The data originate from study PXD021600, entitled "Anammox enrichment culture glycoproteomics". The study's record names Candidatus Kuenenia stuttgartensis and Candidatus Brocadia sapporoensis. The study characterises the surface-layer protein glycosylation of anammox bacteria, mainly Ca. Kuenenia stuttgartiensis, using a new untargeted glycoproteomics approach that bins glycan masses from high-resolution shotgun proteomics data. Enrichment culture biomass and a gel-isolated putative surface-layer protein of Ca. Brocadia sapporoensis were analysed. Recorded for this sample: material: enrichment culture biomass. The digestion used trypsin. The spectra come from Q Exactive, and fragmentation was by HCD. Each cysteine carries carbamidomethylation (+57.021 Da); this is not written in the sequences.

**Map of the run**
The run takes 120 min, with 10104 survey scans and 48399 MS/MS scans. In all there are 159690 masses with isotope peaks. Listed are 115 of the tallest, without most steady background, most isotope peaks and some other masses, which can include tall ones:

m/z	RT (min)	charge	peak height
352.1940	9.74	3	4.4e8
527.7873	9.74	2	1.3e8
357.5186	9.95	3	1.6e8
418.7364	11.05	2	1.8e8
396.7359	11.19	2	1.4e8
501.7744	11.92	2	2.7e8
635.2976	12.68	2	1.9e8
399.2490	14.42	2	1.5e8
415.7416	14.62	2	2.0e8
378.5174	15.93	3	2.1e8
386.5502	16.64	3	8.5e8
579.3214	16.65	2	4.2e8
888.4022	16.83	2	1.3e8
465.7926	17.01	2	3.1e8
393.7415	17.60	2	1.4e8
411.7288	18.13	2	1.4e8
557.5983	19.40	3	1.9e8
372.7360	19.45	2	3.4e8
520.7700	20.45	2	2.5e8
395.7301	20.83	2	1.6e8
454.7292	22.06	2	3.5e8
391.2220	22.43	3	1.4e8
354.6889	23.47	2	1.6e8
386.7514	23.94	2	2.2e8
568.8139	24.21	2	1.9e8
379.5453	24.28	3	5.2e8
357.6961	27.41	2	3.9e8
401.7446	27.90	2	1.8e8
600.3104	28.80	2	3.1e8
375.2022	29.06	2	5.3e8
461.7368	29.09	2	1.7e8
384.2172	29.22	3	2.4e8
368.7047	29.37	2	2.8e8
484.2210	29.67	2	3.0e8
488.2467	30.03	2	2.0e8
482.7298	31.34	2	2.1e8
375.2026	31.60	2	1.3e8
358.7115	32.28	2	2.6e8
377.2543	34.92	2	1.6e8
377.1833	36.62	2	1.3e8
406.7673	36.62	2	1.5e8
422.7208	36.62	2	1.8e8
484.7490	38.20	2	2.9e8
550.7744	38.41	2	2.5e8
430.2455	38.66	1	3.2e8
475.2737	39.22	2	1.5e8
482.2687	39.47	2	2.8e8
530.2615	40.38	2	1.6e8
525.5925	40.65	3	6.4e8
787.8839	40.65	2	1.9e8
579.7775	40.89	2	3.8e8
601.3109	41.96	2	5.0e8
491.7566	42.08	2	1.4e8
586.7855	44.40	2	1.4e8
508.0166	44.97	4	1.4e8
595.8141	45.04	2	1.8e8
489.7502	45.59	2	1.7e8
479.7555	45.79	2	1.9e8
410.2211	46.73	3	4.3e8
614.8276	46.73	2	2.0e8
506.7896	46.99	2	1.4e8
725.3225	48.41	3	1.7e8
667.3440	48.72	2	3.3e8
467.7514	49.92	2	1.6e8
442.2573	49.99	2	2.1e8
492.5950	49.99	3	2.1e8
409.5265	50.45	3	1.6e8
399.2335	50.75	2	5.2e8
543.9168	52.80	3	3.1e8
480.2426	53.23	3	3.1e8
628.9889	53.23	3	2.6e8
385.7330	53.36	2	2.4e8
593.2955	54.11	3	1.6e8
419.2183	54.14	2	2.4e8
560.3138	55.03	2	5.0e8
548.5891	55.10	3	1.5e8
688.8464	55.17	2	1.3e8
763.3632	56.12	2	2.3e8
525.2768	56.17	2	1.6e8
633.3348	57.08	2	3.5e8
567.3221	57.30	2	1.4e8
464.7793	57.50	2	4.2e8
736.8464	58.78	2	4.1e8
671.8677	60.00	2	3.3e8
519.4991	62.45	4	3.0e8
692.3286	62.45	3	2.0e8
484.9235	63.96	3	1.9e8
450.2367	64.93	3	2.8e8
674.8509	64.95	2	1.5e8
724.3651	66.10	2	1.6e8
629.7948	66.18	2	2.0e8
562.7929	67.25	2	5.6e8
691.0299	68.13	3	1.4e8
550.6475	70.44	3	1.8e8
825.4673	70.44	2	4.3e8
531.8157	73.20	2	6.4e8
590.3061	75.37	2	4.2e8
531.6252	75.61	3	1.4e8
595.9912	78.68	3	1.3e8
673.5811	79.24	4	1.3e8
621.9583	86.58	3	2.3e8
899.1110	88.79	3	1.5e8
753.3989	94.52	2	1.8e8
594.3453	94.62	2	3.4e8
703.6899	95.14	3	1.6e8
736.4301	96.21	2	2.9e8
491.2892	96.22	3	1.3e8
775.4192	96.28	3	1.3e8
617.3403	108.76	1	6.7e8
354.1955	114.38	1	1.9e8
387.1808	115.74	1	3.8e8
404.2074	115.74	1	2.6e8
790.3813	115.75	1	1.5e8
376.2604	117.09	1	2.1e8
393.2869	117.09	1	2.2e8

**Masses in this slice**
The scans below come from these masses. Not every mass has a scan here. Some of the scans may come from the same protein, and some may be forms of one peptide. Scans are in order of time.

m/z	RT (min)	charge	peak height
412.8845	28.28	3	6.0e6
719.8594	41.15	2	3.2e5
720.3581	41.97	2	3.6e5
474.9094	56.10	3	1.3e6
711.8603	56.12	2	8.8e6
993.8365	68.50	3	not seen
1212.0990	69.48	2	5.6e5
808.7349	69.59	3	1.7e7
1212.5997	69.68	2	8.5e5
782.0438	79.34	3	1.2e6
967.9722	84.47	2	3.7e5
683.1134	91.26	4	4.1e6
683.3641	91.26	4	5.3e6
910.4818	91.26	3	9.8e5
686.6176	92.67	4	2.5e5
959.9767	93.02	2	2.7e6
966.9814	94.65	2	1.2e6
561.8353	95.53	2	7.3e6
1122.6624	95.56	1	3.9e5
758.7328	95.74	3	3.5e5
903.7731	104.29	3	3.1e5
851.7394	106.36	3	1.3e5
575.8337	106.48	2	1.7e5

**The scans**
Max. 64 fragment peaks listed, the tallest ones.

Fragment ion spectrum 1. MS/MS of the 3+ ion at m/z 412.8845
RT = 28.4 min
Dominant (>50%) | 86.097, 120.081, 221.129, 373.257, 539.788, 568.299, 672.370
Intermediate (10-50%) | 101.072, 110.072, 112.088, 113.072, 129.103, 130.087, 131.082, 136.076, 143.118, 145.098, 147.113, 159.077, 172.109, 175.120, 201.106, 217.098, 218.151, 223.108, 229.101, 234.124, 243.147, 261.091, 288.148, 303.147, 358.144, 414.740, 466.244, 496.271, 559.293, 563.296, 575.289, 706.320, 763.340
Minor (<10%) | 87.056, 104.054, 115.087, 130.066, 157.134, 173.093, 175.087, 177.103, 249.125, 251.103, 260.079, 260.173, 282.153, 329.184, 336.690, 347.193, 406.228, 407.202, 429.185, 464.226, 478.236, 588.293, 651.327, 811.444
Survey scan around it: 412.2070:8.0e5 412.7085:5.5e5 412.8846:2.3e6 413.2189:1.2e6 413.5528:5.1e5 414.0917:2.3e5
Putative peptide: TGSYRPSDLAR(me)
Confidence in the match: leaning
Protein: Glutamate synthase (NADPH) large chain (KsCSTR_11170, Q1PYI0, Kuenenia stuttgartiensis), if the peptide is right
Peak identities:
- 260.173: y2
- 373.257: y3
- 672.370: y6
- 336.690: y6^2
- 414.740: y7^2
- 496.271: y8^2
- 539.788: y9^2
- 568.299: y10^2
- 159.077: b2
- 172.109: y1-NH3
- 243.147: y2-NH3
- 811.444: y7-NH3
- 406.228: y7-NH3^2
- 559.293: y10-H2O^2
- 131.082: a2
- 223.108: internal SY-CO
- 251.103: internal SY
- 407.202: internal SYR
- 464.226: internal GSYR
- 86.097: imm. L/I
- 112.088: imm. R-NH3
- 136.076: imm. Y

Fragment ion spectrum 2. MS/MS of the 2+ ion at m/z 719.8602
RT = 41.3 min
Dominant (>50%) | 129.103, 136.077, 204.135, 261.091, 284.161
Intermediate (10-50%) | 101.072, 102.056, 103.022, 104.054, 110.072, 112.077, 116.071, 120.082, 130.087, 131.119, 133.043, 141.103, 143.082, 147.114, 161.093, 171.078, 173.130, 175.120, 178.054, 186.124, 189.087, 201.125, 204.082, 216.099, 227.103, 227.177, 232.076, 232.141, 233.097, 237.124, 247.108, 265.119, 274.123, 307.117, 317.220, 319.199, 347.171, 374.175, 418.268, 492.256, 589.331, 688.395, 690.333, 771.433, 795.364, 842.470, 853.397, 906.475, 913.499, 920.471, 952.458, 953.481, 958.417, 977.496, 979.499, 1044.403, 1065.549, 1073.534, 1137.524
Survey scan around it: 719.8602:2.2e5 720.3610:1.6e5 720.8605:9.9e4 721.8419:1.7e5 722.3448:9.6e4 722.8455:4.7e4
Putative peptide: STICAAM(ox)VGNTIGK
Confidence in the match: confident
Protein: Glutamate synthase (NADPH) large chain (KsCSTR_11170, Q1PYI0, Kuenenia stuttgartiensis)
Peak identities:
- 147.114: y1
- 204.135: y2
- 317.220: y3
- 418.268: y4
- 589.331: y6
- 688.395: y7
- 906.475: y9
- 977.496: y10
- 1137.524: y11
- 189.087: b2
- 129.103: y1-H2O
- 130.087: y1-NH3
- 186.124: y2-H2O
- 771.433: y8-CH4SO
- 842.470: y9-CH4SO
- 171.078: b2-H2O
- 284.161: b3-H2O
- 161.093: a2
- 104.054: imm. M
- 133.043: imm. C(cam)

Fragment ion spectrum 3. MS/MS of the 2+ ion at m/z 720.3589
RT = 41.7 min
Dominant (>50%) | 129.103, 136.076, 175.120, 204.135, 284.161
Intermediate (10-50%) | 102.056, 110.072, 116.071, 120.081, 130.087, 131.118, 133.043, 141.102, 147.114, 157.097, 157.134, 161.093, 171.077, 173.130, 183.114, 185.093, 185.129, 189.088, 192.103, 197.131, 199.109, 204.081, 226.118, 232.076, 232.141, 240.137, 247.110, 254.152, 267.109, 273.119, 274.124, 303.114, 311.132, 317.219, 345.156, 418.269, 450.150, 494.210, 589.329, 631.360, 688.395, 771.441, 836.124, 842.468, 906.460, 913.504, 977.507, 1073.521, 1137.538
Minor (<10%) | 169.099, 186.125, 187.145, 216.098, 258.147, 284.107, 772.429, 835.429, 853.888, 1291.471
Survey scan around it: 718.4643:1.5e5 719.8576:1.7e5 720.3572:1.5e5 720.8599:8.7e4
Putative peptide: STICAAM(ox)VGNTIGK as its M+1 isotope
Confidence in the match: confident
Protein: Glutamate synthase (NADPH) large chain (KsCSTR_11170, Q1PYI0, Kuenenia stuttgartiensis)
Peak identities:
- 147.114: y1
- 204.135: y2
- 317.219: y3
- 418.269: y4
- 589.329: y6
- 688.395: y7
- 835.429: y8
- 906.460: y9
- 977.507: y10
- 1137.538: y11
- 189.088: b2
- 129.103: y1-H2O
- 130.087: y1-NH3
- 186.125: y2-H2O
- 842.468: y9-CH4SO
- 913.504: y10-CH4SO
- 171.077: b2-H2O
- 284.161: b3-H2O
- 161.093: a2
- 273.119: internal GNT
- 303.114: internal CAA
- 345.156: internal ICA
- 450.150: internal CAAM(ox)
- 133.043: imm. C(cam)

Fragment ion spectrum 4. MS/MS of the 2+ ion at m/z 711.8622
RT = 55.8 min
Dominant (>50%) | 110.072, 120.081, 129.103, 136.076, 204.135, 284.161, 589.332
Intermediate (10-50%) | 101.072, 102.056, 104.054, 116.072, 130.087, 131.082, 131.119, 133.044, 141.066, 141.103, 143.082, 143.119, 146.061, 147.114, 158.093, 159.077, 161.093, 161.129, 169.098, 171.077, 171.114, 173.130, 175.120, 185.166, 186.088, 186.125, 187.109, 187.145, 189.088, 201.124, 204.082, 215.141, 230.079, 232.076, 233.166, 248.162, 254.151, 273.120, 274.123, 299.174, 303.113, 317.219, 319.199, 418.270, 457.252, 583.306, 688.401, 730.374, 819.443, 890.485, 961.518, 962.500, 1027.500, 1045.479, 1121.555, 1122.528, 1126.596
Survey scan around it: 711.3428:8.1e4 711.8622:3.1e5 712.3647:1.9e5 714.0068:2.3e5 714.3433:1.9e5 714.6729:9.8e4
Relative to scan 2, the neutral mass is about 16.00 Da lighter. The peaks in common include that scan's b2, y1, y2, y3, y4, y6 and y7. Shifted by that mass: that scan's y9 to 890.485, y10 to 961.518.
Putative peptide: STICAAMVGNTIGK
Confidence in the match: confident
Protein: Glutamate synthase (NADPH) large chain (KsCSTR_11170, Q1PYI0, Kuenenia stuttgartiensis)
Peak identities:
- 147.114: y1
- 204.135: y2
- 317.219: y3
- 418.270: y4
- 589.332: y6
- 688.401: y7
- 819.443: y8
- 890.485: y9
- 961.518: y10
- 1121.555: y11
- 189.088: b2
- 129.103: y1-H2O
- 130.087: y1-NH3
- 186.125: y2-H2O
- 187.109: y2-NH3
- 171.077: b2-H2O
- 284.161: b3-H2O
- 161.093: a2
- 273.120: internal GNT
- 274.123: internal AAM
- 303.113: internal CAA
- 104.054: imm. M
- 133.044: imm. C(cam)

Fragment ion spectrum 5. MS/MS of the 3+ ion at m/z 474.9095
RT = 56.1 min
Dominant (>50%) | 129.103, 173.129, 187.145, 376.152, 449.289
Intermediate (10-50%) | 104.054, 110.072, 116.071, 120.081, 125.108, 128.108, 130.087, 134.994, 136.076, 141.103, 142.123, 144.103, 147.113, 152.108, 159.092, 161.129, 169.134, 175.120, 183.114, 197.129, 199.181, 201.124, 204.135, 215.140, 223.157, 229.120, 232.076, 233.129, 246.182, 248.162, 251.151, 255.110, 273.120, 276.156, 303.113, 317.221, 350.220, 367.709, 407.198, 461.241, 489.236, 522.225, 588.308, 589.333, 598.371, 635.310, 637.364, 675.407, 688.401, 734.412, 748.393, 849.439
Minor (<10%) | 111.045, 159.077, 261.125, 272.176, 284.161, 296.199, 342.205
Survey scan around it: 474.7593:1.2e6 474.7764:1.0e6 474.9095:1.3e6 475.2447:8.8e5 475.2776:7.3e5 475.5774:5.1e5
Same neutral mass as scan 4, in a different charge state and at about the same time. Shared peaks include scan 4's y1, y2, y3, y6 and y7.
Putative peptide: STICAAMVGNTIGK
Confidence in the match: fairly confident
Protein: Glutamate synthase (NADPH) large chain (KsCSTR_11170, Q1PYI0, Kuenenia stuttgartiensis)
Peak identities:
- 147.113: y1
- 204.135: y2
- 317.221: y3
- 589.333: y6
- 688.401: y7
- 129.103: y1-H2O
- 130.087: y1-NH3
- 201.124: y4-NH3^2
- 284.161: b3-H2O
- 104.054: imm. M

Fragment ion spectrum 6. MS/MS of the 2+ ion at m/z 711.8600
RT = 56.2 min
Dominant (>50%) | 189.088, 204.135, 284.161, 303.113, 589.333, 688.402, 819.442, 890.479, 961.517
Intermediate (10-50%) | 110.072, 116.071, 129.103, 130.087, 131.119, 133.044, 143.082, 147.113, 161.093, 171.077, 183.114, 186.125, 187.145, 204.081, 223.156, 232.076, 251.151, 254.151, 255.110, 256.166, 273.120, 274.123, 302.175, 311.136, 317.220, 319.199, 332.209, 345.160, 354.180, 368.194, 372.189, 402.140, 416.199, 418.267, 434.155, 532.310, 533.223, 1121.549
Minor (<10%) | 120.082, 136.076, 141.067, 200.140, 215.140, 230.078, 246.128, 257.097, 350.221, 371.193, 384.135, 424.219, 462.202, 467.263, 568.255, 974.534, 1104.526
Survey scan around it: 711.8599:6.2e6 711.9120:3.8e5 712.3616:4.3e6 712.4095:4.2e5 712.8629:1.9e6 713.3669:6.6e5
Same neutral mass as scan 5, at another charge and at about the same time. The peaks in common include scan 5's y1, y2, y3, y6 and y7.
Putative peptide: STICAAMVGNTIGK
Confidence in the match: confident
Protein: Glutamate synthase (NADPH) large chain (KsCSTR_11170, Q1PYI0, Kuenenia stuttgartiensis)
Peak identities:
- 147.113: y1
- 204.135: y2
- 317.220: y3
- 418.267: y4
- 532.310: y5
- 589.333: y6
- 688.402: y7
- 819.442: y8
- 890.479: y9
- 961.517: y10
- 1121.549: y11
- 189.088: b2
- 302.175: b3
- 462.202: b4
- 129.103: y1-H2O
- 130.087: y1-NH3
- 186.125: y2-H2O
- 1104.526: y11-NH3
- 171.077: b2-H2O
- 284.161: b3-H2O
- 161.093: a2
- 143.082: internal AA
- 187.145: internal TI-CO
- 204.081: internal CA-CO
- 215.140: internal TI
- 232.076: internal CA
- 246.128: internal IC-CO
- 255.110: internal GNT-H2O
- 273.120: internal GNT
- 274.123: internal IC
- 303.113: internal CAA
- 345.160: internal ICA
- 372.189: internal VGNT
- 416.199: internal ICAA
- 434.155: internal CAAM
- 133.044: imm. C(cam)

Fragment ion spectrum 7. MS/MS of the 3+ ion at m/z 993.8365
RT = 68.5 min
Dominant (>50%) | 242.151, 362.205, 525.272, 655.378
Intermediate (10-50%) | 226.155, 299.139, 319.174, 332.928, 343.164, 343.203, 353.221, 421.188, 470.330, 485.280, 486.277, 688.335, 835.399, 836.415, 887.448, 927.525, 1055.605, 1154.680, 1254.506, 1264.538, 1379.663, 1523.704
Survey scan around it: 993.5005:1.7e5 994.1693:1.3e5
Putative peptide: AVAEGKVPKPVSEYGSSTDQIFYYSQK as its M+1 isotope
Confidence in the match: fairly confident
Protein: Glutamate synthase (NADPH) large chain (KsCSTR_11170, Q1PYI0, Kuenenia stuttgartiensis)
Peak identities:
- 362.205: y3
- 525.272: y4
- 688.335: y5
- 835.399: y6
- 1379.663: y11
- 1523.704: y13
- 242.151: b3
- 655.378: b7
- 226.155: internal PK

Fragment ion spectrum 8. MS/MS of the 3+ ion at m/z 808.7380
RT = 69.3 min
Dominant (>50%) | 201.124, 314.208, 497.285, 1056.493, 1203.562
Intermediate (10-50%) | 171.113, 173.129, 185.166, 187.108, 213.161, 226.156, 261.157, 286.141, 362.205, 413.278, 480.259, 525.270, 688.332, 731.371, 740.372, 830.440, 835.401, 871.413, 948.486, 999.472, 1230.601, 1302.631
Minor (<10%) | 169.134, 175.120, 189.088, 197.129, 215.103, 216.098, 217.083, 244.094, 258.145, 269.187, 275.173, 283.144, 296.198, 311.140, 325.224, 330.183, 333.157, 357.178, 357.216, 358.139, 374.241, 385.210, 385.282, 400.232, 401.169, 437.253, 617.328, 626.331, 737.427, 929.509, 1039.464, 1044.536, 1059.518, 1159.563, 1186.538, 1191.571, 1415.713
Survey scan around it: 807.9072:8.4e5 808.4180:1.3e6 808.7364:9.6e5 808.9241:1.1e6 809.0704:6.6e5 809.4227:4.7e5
Putative peptide: VPKPVSEYGSSTDQIFYYSQK as its M+1 isotope
Confidence in the match: confident
Protein: Glutamate synthase (NADPH) large chain (KsCSTR_11170, Q1PYI0, Kuenenia stuttgartiensis)
Peak identities:
- 275.173: y2
- 362.205: y3
- 525.270: y4
- 688.332: y5
- 835.401: y6
- 948.486: y7
- 1191.571: y9
- 197.129: b2
- 325.224: b3
- 737.427: b7
- 1044.536: b10
- 258.145: y2-NH3
- 1059.518: y8-NH3
- 169.134: a2

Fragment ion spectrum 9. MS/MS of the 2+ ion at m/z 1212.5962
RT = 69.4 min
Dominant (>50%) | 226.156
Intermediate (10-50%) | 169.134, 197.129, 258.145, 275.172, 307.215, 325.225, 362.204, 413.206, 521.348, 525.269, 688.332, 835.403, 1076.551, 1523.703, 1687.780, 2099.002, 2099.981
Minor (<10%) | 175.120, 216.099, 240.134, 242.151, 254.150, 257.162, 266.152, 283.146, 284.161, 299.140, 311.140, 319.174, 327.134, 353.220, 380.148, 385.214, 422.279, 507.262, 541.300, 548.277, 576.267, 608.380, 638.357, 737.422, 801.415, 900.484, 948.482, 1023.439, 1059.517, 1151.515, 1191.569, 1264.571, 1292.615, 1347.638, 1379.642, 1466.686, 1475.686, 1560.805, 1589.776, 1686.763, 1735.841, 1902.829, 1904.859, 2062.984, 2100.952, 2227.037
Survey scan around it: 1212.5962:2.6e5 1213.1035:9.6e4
Putative peptide: VPKPVSEYGSSTDQIFYYSQK as its M+1 isotope
Confidence in the match: confident
Protein: Glutamate synthase (NADPH) large chain (KsCSTR_11170, Q1PYI0, Kuenenia stuttgartiensis)
Peak identities:
- 275.172: y2
- 362.204: y3
- 525.269: y4
- 688.332: y5
- 835.403: y6
- 948.482: y7
- 1076.551: y8
- 1191.569: y9
- 1292.615: y10
- 1379.642: y11
- 1466.686: y12
- 1523.703: y13
- 1686.763: y14
- 1902.829: y16
- 2227.037: y19
- 197.129: b2
- 325.225: b3
- 422.279: b4
- 521.348: b5
- 608.380: b6
- 737.422: b7
- 900.484: b8
- 1347.638: b13
- 1475.686: b14
- 1735.841: b16
- 257.162: y2-H2O
- 258.145: y2-NH3
- 507.262: y4-H2O
- 1059.517: y8-NH3
- 307.215: b3-H2O
- 169.134: a2
- 216.099: internal SQ
- 226.156: internal PK
- 242.151: internal QI
- 266.152: internal PVS-H2O
- 283.146: internal FY-CO
- 284.161: internal PVS
- 299.140: internal YY-CO
- 311.140: internal FY
- 327.134: internal YY
- 380.148: internal SEY
- 413.206: internal PVSE
- 576.267: internal PVSEY
- 638.357: internal PKPVSE
- 1687.780: y14 13C

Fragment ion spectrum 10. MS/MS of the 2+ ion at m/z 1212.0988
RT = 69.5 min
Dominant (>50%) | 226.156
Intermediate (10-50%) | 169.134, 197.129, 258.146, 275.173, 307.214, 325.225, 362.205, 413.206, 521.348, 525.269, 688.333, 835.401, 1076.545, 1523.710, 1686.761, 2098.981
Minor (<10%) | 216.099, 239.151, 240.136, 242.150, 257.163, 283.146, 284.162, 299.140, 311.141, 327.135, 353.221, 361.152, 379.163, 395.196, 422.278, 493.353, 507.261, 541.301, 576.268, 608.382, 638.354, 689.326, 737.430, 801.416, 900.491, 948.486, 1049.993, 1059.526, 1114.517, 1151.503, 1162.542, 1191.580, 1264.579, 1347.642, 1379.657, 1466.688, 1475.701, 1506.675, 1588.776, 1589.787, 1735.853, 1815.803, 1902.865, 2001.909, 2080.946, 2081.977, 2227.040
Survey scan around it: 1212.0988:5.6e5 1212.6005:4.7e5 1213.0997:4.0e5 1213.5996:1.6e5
Putative peptide: VPKPVSEYGSSTDQIFYYSQK
Confidence in the match: confident
Protein: Glutamate synthase (NADPH) large chain (KsCSTR_11170, Q1PYI0, Kuenenia stuttgartiensis)
Peak identities:
- 275.173: y2
- 362.205: y3
- 525.269: y4
- 688.333: y5
- 835.401: y6
- 948.486: y7
- 1076.545: y8
- 1191.580: y9
- 1379.657: y11
- 1466.688: y12
- 1523.710: y13
- 1686.761: y14
- 1815.803: y15
- 1902.865: y16
- 2001.909: y17
- 2098.981: y18
- 1049.993: y18^2
- 2227.040: y19
- 1162.542: y20^2
- 197.129: b2
- 325.225: b3
- 422.278: b4
- 521.348: b5
- 608.382: b6
- 737.430: b7
- 900.491: b8
- 1347.642: b13
- 1475.701: b14
- 1588.776: b15
- 1735.853: b16
- 257.163: y2-H2O
- 258.146: y2-NH3
- 507.261: y4-H2O
- 1059.526: y8-NH3
- 1506.675: y13-NH3
- 2080.946: y18-H2O
- 307.214: b3-H2O
- 169.134: a2
- 493.353: a5
- 216.099: internal SQ
- 226.156: internal PK
- 242.150: internal QI
- 283.146: internal FY-CO
- 284.162: internal PVS
- 299.140: internal YY-CO
- 311.141: internal FY
- 327.135: internal YY
- 361.152: internal YSQ-H2O
- 379.163: internal YSQ
- 413.206: internal PVSE
- 576.268: internal PVSEY
- 638.354: internal PKPVSE
- 1589.787: b15 13C

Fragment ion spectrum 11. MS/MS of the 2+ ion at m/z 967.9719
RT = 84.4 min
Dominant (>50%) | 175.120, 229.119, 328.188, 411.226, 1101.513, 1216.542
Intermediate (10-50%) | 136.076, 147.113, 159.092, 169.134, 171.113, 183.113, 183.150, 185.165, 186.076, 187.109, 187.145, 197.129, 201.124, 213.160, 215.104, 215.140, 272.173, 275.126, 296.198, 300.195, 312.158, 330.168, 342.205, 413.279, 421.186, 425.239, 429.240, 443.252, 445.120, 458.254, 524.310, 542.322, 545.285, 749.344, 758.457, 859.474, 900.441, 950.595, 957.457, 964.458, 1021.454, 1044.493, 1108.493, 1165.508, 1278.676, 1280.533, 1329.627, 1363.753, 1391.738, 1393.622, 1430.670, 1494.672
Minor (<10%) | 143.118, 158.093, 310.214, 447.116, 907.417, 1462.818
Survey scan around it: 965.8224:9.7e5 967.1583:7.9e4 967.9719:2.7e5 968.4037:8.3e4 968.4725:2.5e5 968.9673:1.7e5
Putative peptide: IDVLTIDGSGGGTGM(ox)SPWR
Confidence in the match: confident
Protein: Glutamate synthase (NADPH) large chain (KsCSTR_11170, Q1PYI0, Kuenenia stuttgartiensis)
Peak identities:
- 175.120: y1
- 458.254: y3
- 545.285: y4
- 749.344: y6
- 907.417: y8
- 1021.454: y10
- 1108.493: y11
- 1165.508: y12
- 1280.533: y13
- 1393.622: y14
- 1494.672: y15
- 229.119: b2
- 328.188: b3
- 542.322: b5
- 158.093: y1-NH3
- 900.441: y9-CH4SO
- 957.457: y10-CH4SO
- 1044.493: y11-CH4SO
- 1101.513: y12-CH4SO
- 1216.542: y13-CH4SO
- 1329.627: y14-CH4SO
- 1430.670: y15-CH4SO
- 524.310: b5-H2O
- 201.124: a2
- 300.195: a3
- 312.158: internal TID-H2O
- 330.168: internal TID
- 429.240: internal DVLT
- 443.252: internal LTID
- 159.092: imm. W

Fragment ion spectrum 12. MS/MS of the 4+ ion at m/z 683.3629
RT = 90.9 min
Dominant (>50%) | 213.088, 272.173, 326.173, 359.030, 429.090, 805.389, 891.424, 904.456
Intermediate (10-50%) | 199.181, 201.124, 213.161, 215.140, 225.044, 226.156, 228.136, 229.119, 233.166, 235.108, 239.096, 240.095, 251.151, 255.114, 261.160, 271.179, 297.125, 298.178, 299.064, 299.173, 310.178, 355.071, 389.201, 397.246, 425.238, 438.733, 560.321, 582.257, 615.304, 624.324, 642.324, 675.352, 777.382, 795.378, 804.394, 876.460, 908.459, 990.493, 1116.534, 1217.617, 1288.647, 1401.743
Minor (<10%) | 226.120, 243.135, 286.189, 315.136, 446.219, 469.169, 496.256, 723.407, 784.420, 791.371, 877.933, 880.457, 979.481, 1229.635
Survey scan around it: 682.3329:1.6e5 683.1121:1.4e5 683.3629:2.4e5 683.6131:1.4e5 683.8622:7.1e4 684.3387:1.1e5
Putative peptide: LADRGEYVPDIVLAGGLVSEDHIYK as its M+1 isotope
Confidence in the match: confident
Protein: Glutamate synthase (NADPH) large chain (KsCSTR_11170, Q1PYI0, Kuenenia stuttgartiensis)
Peak identities:
- 310.178: y2
- 560.321: y4
- 675.352: y5
- 804.394: y6
- 891.424: y7
- 446.219: y7^2
- 990.493: y8
- 1217.617: y11
- 1288.647: y12
- 1401.743: y13
- 642.324: b6
- 805.389: b7
- 904.456: b8
- 1116.534: b10
- 1229.635: b11
- 615.304: b11^2
- 496.256: b5-NH3
- 876.460: a8
- 228.136: internal GGL
- 299.173: internal LAGG
- 326.173: internal PDI
- 469.169: internal SEDH

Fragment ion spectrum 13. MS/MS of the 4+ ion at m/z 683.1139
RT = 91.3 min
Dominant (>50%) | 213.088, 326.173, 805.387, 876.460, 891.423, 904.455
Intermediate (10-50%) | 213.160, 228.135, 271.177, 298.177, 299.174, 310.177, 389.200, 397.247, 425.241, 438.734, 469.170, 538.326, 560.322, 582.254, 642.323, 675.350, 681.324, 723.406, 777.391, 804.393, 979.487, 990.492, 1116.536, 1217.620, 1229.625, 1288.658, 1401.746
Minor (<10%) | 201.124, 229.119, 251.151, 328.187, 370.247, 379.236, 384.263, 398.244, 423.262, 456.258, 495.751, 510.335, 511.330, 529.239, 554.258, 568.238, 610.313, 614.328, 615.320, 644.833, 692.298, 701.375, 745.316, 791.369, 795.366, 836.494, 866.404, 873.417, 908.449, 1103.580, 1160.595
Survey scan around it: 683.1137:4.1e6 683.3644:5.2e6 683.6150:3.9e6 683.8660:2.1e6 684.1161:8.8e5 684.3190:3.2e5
Putative peptide: LADRGEYVPDIVLAGGLVSEDHIYK
Confidence in the match: confident
Protein: Glutamate synthase (NADPH) large chain (KsCSTR_11170, Q1PYI0, Kuenenia stuttgartiensis)
Peak identities:
- 310.177: y2
- 423.262: y3
- 560.322: y4
- 675.350: y5
- 804.393: y6
- 891.423: y7
- 990.492: y8
- 495.751: y8^2
- 1103.580: y9
- 1160.595: y10
- 1217.620: y11
- 1288.658: y12
- 644.833: y12^2
- 1401.746: y13
- 701.375: y13^2
- 456.258: b4
- 642.323: b6
- 805.387: b7
- 904.455: b8
- 1116.536: b10
- 1229.625: b11
- 615.320: b11^2
- 873.417: y7-H2O
- 614.328: a6
- 777.391: a7
- 876.460: a8
- 201.124: internal DI-CO
- 213.088: internal PD
- 213.160: internal IV
- 228.135: internal GGL
- 229.119: internal DI
- 251.151: internal HI
- 299.174: internal LAGG
- 326.173: internal PDI
- 328.187: internal DIV
- 425.241: internal VPDI
- 469.170: internal SEDH
- 529.239: internal DHIY
- 538.326: internal PDIVL

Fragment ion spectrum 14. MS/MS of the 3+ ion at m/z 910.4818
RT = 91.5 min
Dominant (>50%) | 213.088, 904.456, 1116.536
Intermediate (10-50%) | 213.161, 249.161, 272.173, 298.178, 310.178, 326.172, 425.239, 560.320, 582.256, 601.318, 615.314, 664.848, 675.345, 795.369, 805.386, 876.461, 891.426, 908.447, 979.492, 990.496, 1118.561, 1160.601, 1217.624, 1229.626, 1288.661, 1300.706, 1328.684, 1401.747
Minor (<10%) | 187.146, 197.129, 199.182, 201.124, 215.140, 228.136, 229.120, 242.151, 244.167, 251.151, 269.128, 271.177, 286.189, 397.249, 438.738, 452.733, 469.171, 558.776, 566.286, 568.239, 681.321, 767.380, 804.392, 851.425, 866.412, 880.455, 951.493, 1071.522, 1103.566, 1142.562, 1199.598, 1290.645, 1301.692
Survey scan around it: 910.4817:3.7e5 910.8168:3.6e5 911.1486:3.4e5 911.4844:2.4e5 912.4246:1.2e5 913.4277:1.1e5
Same neutral mass as scan 13, in a different charge state and at about the same time. Recurring here: that scan's y6, y7, y8, y9, y10, y11, y12 and y13.
Putative peptide: LADRGEYVPDIVLAGGLVSEDHIYK
Confidence in the match: confident
Protein: Glutamate synthase (NADPH) large chain (KsCSTR_11170, Q1PYI0, Kuenenia stuttgartiensis)
Peak identities:
- 310.178: y2
- 560.320: y4
- 675.345: y5
- 804.392: y6
- 891.426: y7
- 990.496: y8
- 1103.566: y9
- 1160.601: y10
- 1217.624: y11
- 1288.661: y12
- 1401.747: y13
- 805.386: b7
- 904.456: b8
- 452.733: b8^2
- 1116.536: b10
- 558.776: b10^2
- 1229.626: b11
- 615.314: b11^2
- 1328.684: b12
- 664.848: b12^2
- 1199.598: y11-H2O
- 876.461: a8
- 197.129: internal VP
- 201.124: internal DI-CO
- 213.088: internal PD
- 213.161: internal IV
- 228.136: internal GGL
- 229.120: internal DI
- 242.151: internal LAG
- 251.151: internal HI
- 326.172: internal PDI
- 425.239: internal VPDI
- 469.171: internal SEDH

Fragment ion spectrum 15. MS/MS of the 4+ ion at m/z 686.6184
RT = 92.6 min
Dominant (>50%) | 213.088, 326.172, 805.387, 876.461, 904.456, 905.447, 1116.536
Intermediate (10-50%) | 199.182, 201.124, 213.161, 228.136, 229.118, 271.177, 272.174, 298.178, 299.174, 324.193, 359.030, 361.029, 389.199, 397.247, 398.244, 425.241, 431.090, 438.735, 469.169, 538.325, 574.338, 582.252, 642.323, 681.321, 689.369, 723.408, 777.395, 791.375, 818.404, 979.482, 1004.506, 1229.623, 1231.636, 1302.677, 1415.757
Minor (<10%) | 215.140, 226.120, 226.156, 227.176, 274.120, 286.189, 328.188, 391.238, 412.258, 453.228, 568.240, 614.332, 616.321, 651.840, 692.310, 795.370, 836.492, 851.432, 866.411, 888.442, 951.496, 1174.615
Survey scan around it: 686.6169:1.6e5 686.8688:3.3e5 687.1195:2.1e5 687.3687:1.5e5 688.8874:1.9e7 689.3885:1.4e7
Putative peptide: not identified

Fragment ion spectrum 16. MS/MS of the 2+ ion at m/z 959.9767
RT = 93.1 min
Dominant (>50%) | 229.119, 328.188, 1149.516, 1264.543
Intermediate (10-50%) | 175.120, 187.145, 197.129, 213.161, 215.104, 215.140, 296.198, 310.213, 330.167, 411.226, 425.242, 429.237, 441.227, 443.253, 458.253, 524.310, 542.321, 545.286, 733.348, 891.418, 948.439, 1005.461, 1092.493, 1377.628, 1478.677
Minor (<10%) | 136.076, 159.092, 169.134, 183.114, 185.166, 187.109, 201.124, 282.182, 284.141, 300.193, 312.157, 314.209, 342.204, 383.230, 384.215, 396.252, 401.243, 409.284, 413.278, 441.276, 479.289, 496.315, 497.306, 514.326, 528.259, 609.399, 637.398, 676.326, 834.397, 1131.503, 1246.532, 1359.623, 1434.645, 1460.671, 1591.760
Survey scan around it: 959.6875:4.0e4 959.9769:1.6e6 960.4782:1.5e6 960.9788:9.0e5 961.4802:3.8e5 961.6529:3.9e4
Against scan 11, the neutral mass is about 15.99 Da lighter. Recurring here: scan 11's b2, b3, b5, y1, y3 and y4. Shifted by that mass: scan 11's y6 to 733.348, y8 to 891.418, y10 to 1005.461, y11 to 1092.493, y12 to 1149.516.
Putative peptide: IDVLTIDGSGGGTGMSPWR
Confidence in the match: confident
Protein: Glutamate synthase (NADPH) large chain (KsCSTR_11170, Q1PYI0, Kuenenia stuttgartiensis)
Peak identities:
- 175.120: y1
- 458.253: y3
- 545.286: y4
- 676.326: y5
- 733.348: y6
- 834.397: y7
- 891.418: y8
- 948.439: y9
- 1005.461: y10
- 1092.493: y11
- 1149.516: y12
- 1264.543: y13
- 1377.628: y14
- 1478.677: y15
- 1591.760: y16
- 229.119: b2
- 328.188: b3
- 441.276: b4
- 542.321: b5
- 441.227: y3-NH3
- 528.259: y4-NH3
- 1131.503: y12-H2O
- 1246.532: y13-H2O
- 1359.623: y14-H2O
- 1460.671: y15-H2O
- 524.310: b5-H2O
- 637.398: b6-H2O
- 201.124: a2
- 300.193: a3
- 413.278: a4
- 514.326: a5
- 185.166: internal VL-CO
- 187.109: internal DV-CO
- 187.145: internal LT-CO
- 197.129: internal LT-H2O
- 213.161: internal VL
- 215.104: internal DV
- 215.140: internal LT
- 284.141: internal PW
- 296.198: internal VLT-H2O
- 312.157: internal TID-H2O
- 314.209: internal VLT
- 330.167: internal TID
- 429.237: internal DVLT
- 443.253: internal LTID
- 159.092: imm. W

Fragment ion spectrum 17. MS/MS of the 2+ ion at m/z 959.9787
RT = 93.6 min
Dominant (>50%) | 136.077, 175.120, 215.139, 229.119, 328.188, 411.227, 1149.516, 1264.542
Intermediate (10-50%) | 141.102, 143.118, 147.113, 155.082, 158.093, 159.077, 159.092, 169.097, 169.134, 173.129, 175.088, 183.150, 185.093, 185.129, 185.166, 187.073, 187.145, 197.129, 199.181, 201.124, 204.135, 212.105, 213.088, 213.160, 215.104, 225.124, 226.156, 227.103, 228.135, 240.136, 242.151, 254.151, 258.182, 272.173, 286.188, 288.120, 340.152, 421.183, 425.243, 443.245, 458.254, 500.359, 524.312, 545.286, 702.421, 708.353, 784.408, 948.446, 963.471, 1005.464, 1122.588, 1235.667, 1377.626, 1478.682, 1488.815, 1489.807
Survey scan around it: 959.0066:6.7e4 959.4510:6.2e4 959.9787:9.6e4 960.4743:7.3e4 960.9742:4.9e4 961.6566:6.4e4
Same precursor as scan 16 and at about the same time. Shared peaks include scan 16's y3, y4, y9, y10, y12, y13, y14 and y15.
Putative peptide: IDVLTIDGSGGGTGMSPWR
Confidence in the match: confident
Protein: Glutamate synthase (NADPH) large chain (KsCSTR_11170, Q1PYI0, Kuenenia stuttgartiensis)
Peak identities:
- 175.120: y1
- 458.254: y3
- 545.286: y4
- 948.446: y9
- 1005.464: y10
- 1149.516: y12
- 1264.542: y13
- 1377.626: y14
- 1478.682: y15
- 229.119: b2
- 328.188: b3
- 158.093: y1-NH3
- 524.312: b5-H2O
- 201.124: a2
- 159.092: imm. W

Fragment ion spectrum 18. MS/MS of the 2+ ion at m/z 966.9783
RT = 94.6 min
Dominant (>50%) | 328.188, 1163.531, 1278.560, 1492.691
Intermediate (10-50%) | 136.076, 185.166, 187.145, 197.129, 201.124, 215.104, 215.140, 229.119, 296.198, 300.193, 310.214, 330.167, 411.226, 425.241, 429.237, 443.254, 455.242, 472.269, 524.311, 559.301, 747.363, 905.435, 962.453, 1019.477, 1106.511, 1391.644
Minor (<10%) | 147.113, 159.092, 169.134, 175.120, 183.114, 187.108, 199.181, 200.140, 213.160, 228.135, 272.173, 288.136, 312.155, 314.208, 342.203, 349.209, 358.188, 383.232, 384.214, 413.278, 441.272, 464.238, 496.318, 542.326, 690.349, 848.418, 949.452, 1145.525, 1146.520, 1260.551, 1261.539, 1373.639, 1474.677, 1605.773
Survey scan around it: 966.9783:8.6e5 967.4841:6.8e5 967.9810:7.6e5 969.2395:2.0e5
Putative peptide: IDVLTIDGSGGGTGMSPWR(me)
Confidence in the match: tentative
Protein: Glutamate synthase (NADPH) large chain (KsCSTR_11170, Q1PYI0, Kuenenia stuttgartiensis), if the peptide is right
Peak identities:
- 472.269: y3
- 559.301: y4
- 747.363: y6
- 848.418: y7
- 905.435: y8
- 962.453: y9
- 1019.477: y10
- 1106.511: y11
- 1163.531: y12
- 1278.560: y13
- 1391.644: y14
- 1492.691: y15
- 1605.773: y16
- 229.119: b2
- 328.188: b3
- 441.272: b4
- 542.326: b5
- 358.188: y2-NH3
- 455.242: y3-NH3
- 1145.525: y12-H2O
- 1260.551: y13-H2O
- 1261.539: y13-NH3
- 1373.639: y14-H2O
- 1474.677: y15-H2O
- 524.311: b5-H2O
- 201.124: a2
- 300.193: a3
- 413.278: a4
- 185.166: internal VL-CO
- 187.108: internal DV-CO
- 187.145: internal LT-CO
- 197.129: internal LT-H2O
- 213.160: internal VL
- 215.104: internal DV
- 215.140: internal LT
- 296.198: internal VLT-H2O
- 312.155: internal TID-H2O
- 314.208: internal VLT
- 330.167: internal TID
- 429.237: internal DVLT
- 443.254: internal LTID
- 159.092: imm. W
- 1146.520: y12-H2O 13C

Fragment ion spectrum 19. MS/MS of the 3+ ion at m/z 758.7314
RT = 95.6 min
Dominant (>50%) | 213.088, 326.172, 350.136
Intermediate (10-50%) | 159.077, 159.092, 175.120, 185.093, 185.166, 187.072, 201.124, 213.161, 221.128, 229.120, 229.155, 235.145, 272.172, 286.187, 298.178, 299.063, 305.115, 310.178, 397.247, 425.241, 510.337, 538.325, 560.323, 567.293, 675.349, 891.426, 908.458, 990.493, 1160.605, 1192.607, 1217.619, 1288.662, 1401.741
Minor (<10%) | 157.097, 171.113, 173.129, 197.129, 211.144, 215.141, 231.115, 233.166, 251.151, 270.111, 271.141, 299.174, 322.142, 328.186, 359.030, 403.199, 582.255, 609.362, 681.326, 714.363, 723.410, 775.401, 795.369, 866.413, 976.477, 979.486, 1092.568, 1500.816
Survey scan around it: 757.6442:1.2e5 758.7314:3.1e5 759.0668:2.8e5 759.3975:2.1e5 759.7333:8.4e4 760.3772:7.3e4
Relative to scan 14, the neutral mass is about 455.25 Da lighter. The peaks in common include scan 14's y4, y5, y7, y8, y10, y11, y12 and y13. Shifted by that mass: scan 14's b7 to 350.136 (b3 here).
Putative peptide: GEYVPDIVLAGGLVSEDHIYK
Confidence in the match: confident
Protein: Glutamate synthase (NADPH) large chain (KsCSTR_11170, Q1PYI0, Kuenenia stuttgartiensis)
Peak identities:
- 310.178: y2
- 560.323: y4
- 675.349: y5
- 891.426: y7
- 990.493: y8
- 1160.605: y10
- 1217.619: y11
- 1288.662: y12
- 1401.741: y13
- 1500.816: y14
- 187.072: b2
- 350.136: b3
- 159.077: a2
- 322.142: a3
- 299.174: internal LAGG
- 326.172: internal PDI
- 328.186: internal DIV
- 425.241: internal VPDI
- 538.325: internal PDIVL
- 609.362: internal PDIVLA

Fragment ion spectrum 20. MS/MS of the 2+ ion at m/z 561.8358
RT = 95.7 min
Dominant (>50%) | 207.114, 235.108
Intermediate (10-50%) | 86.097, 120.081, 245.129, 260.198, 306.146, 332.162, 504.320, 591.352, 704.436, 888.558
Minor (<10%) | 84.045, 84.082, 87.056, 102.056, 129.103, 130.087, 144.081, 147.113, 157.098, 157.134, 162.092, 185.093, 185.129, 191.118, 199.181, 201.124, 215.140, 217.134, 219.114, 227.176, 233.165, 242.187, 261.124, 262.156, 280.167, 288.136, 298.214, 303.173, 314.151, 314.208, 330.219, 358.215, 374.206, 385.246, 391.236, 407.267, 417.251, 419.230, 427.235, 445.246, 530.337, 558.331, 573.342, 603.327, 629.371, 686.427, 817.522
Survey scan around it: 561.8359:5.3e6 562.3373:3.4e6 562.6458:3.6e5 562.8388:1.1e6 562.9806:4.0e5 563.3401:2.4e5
Putative peptide: SFALLSPFIK
Confidence in the match: confident
Protein: Glutamate synthase (NADPH) large chain (KsCSTR_11170, Q1PYI0, Kuenenia stuttgartiensis)
Peak identities:
- 147.113: y1
- 260.198: y2
- 407.267: y3
- 504.320: y4
- 591.352: y5
- 704.436: y6
- 817.522: y7
- 888.558: y8
- 235.108: b2
- 306.146: b3
- 419.230: b4
- 129.103: y1-H2O
- 130.087: y1-NH3
- 242.187: y2-H2O
- 573.342: y5-H2O
- 686.427: y6-H2O
- 288.136: b3-H2O
- 207.114: a2
- 391.236: a4
- 157.098: internal SP-CO
- 157.134: internal AL-CO
- 185.093: internal SP
- 185.129: internal AL
- 191.118: internal FA-CO
- 199.181: internal LL-CO
- 201.124: internal LS
- 217.134: internal PF-CO
- 219.114: internal FA
- 227.176: internal LL
- 245.129: internal PF
- 298.214: internal ALL
- 314.151: internal SPF-H2O
- 314.208: internal LLS
- 332.162: internal SPF
- 358.215: internal PFI
- 385.246: internal ALLS
- 445.246: internal LSPF
- 84.082: imm. K-NH3
- 86.097: imm. L/I
- 120.081: imm. F

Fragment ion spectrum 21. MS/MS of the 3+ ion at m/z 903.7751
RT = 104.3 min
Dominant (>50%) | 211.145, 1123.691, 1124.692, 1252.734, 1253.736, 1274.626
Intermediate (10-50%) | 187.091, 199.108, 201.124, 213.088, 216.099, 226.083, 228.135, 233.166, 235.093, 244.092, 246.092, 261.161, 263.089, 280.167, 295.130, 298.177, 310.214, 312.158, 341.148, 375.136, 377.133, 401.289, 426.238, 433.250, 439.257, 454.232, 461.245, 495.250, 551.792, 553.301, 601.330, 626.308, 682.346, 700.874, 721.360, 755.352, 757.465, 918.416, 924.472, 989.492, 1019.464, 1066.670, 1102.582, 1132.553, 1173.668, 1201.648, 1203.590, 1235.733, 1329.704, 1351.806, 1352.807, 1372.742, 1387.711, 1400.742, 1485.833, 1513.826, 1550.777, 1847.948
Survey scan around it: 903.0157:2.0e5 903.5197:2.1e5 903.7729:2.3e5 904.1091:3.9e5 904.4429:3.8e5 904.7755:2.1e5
Putative peptide: MMNEWGLPTVYIAALTYEYCKR
Confidence in the match: confident
Protein: Glutamate synthase (NADPH) large chain (KsCSTR_11170, Q1PYI0, Kuenenia stuttgartiensis)
Peak identities:
- 626.308: y4
- 755.352: y5
- 918.416: y6
- 1019.464: y7
- 1132.553: y8
- 1203.590: y9
- 1274.626: y10
- 1387.711: y11
- 1550.777: y12
- 1847.948: y15
- 924.472: y15^2
- 1102.582: y18^2
- 263.089: b2
- 377.133: b3
- 235.093: a2
- 280.167: internal PTV-H2O
- 298.177: internal PTV
- 375.136: internal MNE
- 461.245: internal PTVY
Probably co-isolated: AGDPLVEGPLVLQDILR, charge 2, m/z 903.02; its peaks: b3 244.092, b4 341.148, y3 401.289, b5 454.232, b6 553.301, b7 682.346, y6 757.465, y9 1066.670, y10 1123.691, y11 1252.734, y12 1351.806

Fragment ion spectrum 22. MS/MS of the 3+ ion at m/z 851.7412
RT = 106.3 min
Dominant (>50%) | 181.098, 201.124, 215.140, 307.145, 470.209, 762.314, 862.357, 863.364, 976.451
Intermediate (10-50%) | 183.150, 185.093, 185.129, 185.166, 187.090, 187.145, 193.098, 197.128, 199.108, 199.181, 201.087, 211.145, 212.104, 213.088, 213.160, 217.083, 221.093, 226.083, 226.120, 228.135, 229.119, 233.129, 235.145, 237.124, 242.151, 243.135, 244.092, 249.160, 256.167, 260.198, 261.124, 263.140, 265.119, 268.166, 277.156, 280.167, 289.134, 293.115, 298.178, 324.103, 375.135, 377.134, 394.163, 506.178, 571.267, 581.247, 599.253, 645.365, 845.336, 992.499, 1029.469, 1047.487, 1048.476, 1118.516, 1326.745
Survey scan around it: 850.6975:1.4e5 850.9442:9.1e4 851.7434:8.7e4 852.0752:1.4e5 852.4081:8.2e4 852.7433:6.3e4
Relative to scan 21, this peptide measures about 156.10 Da lighter. Shared peaks include that scan's b3. Moved by the same mass: scan 21's y4 to 470.209 (y3 here), y5 to 599.253 (y4 here), y6 to 762.314 (y5 here), y7 to 863.364 (y6 here), y8 to 976.451 (y7 here).
Putative peptide: MMNEWGLPTVYIAALTYEYCK
Confidence in the match: confident
Protein: Glutamate synthase (NADPH) large chain (KsCSTR_11170, Q1PYI0, Kuenenia stuttgartiensis)
Peak identities:
- 307.145: y2
- 470.209: y3
- 599.253: y4
- 762.314: y5
- 863.364: y6
- 976.451: y7
- 1047.487: y8
- 1118.516: y9
- 377.134: b3
- 506.178: b4
- 862.357: b7
- 289.134: y2-H2O
- 581.247: y4-H2O
- 1029.469: y8-H2O
- 845.336: b7-NH3
- 256.167: internal IAA
- 268.166: internal GLP
- 280.167: internal PTV-H2O
- 298.178: internal PTV
- 375.135: internal MNE
- 394.163: internal TYE
- 645.365: internal PTVYIA

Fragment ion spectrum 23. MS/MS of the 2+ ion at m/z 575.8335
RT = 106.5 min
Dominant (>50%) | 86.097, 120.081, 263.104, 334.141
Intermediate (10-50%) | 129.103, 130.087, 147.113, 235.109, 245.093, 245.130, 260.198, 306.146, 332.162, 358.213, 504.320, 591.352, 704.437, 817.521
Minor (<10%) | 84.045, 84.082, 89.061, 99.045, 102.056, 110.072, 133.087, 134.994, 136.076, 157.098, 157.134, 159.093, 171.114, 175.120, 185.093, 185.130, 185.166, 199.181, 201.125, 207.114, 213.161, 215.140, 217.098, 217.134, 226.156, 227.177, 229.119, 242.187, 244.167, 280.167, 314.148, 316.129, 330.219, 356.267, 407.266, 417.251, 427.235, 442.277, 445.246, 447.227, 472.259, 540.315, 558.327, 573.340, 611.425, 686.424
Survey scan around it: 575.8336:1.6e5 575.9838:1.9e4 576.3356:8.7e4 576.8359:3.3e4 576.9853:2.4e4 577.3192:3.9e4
Relative to scan 20, this peptide measures about 28.00 Da heavier. The peaks in common include that scan's y1, y2, y3, y4, y5, y6 and y7. Shifted by that mass: that scan's b2 to 263.104, b3 to 334.141, b4 to 447.227.
Putative peptide: (fo)-SFALLSPFIK
Confidence in the match: fairly confident
Protein: Glutamate synthase (NADPH) large chain (KsCSTR_11170, Q1PYI0, Kuenenia stuttgartiensis)
Peak identities:
- 147.113: y1
- 260.198: y2
- 407.266: y3
- 504.320: y4
- 591.352: y5
- 704.437: y6
- 817.521: y7
- 263.104: b2
- 334.141: b3
- 447.227: b4
- 129.103: y1-H2O
- 130.087: y1-NH3
- 242.187: y2-H2O
- 573.340: y5-H2O
- 686.424: y6-H2O
- 245.093: b2-H2O
- 316.129: b3-H2O
- 235.109: a2
- 306.146: a3
- 157.098: internal SP-CO
- 157.134: internal AL-CO
- 185.093: internal SP
- 185.130: internal AL
- 199.181: internal LL-CO
- 201.125: internal LS
- 217.134: internal PF-CO
- 227.177: internal LL
- 245.130: internal PF
- 314.148: internal SPF-H2O
- 332.162: internal SPF
- 358.213: internal PFI
- 445.246: internal LSPF
- 84.082: imm. K-NH3
- 86.097: imm. L/I
- 120.081: imm. F

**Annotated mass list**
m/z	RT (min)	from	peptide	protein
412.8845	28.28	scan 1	TGSYRPSDLAR(me) (uncertain)	Glutamate synthase (NADPH) large chain (Q1PYI0), if the peptide is right
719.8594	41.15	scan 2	STICAAM(ox)VGNTIGK	Glutamate synthase (NADPH) large chain (Q1PYI0)
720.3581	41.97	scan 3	STICAAM(ox)VGNTIGK as its M+1 isotope	Glutamate synthase (NADPH) large chain (Q1PYI0)
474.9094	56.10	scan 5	STICAAMVGNTIGK	Glutamate synthase (NADPH) large chain (Q1PYI0)
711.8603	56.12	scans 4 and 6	STICAAMVGNTIGK	Glutamate synthase (NADPH) large chain (Q1PYI0)
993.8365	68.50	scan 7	AVAEGKVPKPVSEYGSSTDQIFYYSQK as its M+1 isotope	Glutamate synthase (NADPH) large chain (Q1PYI0)
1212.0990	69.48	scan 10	VPKPVSEYGSSTDQIFYYSQK	Glutamate synthase (NADPH) large chain (Q1PYI0)
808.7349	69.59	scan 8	VPKPVSEYGSSTDQIFYYSQK as its M+1 isotope	Glutamate synthase (NADPH) large chain (Q1PYI0)
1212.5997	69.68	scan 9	VPKPVSEYGSSTDQIFYYSQK as its M+1 isotope	Glutamate synthase (NADPH) large chain (Q1PYI0)
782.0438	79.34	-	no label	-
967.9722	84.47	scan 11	IDVLTIDGSGGGTGM(ox)SPWR	Glutamate synthase (NADPH) large chain (Q1PYI0)
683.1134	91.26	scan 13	LADRGEYVPDIVLAGGLVSEDHIYK	Glutamate synthase (NADPH) large chain (Q1PYI0)
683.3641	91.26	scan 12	LADRGEYVPDIVLAGGLVSEDHIYK as its M+1 isotope	Glutamate synthase (NADPH) large chain (Q1PYI0)
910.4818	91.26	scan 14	LADRGEYVPDIVLAGGLVSEDHIYK	Glutamate synthase (NADPH) large chain (Q1PYI0)
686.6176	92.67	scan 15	no label	-
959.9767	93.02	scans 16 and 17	IDVLTIDGSGGGTGMSPWR	Glutamate synthase (NADPH) large chain (Q1PYI0)
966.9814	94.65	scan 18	IDVLTIDGSGGGTGMSPWR(me) (only a guess)	Glutamate synthase (NADPH) large chain (Q1PYI0), if the peptide is right
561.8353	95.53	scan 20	SFALLSPFIK	Glutamate synthase (NADPH) large chain (Q1PYI0)
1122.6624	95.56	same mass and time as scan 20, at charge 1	SFALLSPFIK	Glutamate synthase (NADPH) large chain (Q1PYI0)
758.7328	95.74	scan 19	GEYVPDIVLAGGLVSEDHIYK	Glutamate synthase (NADPH) large chain (Q1PYI0)
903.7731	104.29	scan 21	MMNEWGLPTVYIAALTYEYCKR	Glutamate synthase (NADPH) large chain (Q1PYI0)
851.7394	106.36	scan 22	MMNEWGLPTVYIAALTYEYCK	Glutamate synthase (NADPH) large chain (Q1PYI0)
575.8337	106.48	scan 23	(fo)-SFALLSPFIK	Glutamate synthase (NADPH) large chain (Q1PYI0)

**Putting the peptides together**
- Scans 2, 3, 4, 5, 6, 7, 8, 9, 10, 11, 12, 13, 14, 16, 17, 19, 20, 21, 22 and 23: 9 peptides of Glutamate synthase (NADPH) large chain (KsCSTR_11170, Q1PYI0, Kuenenia stuttgartiensis). These scans cover residues 327-402 and 409-449 of its 525 residues. Scans 1 and 18 may belong here too.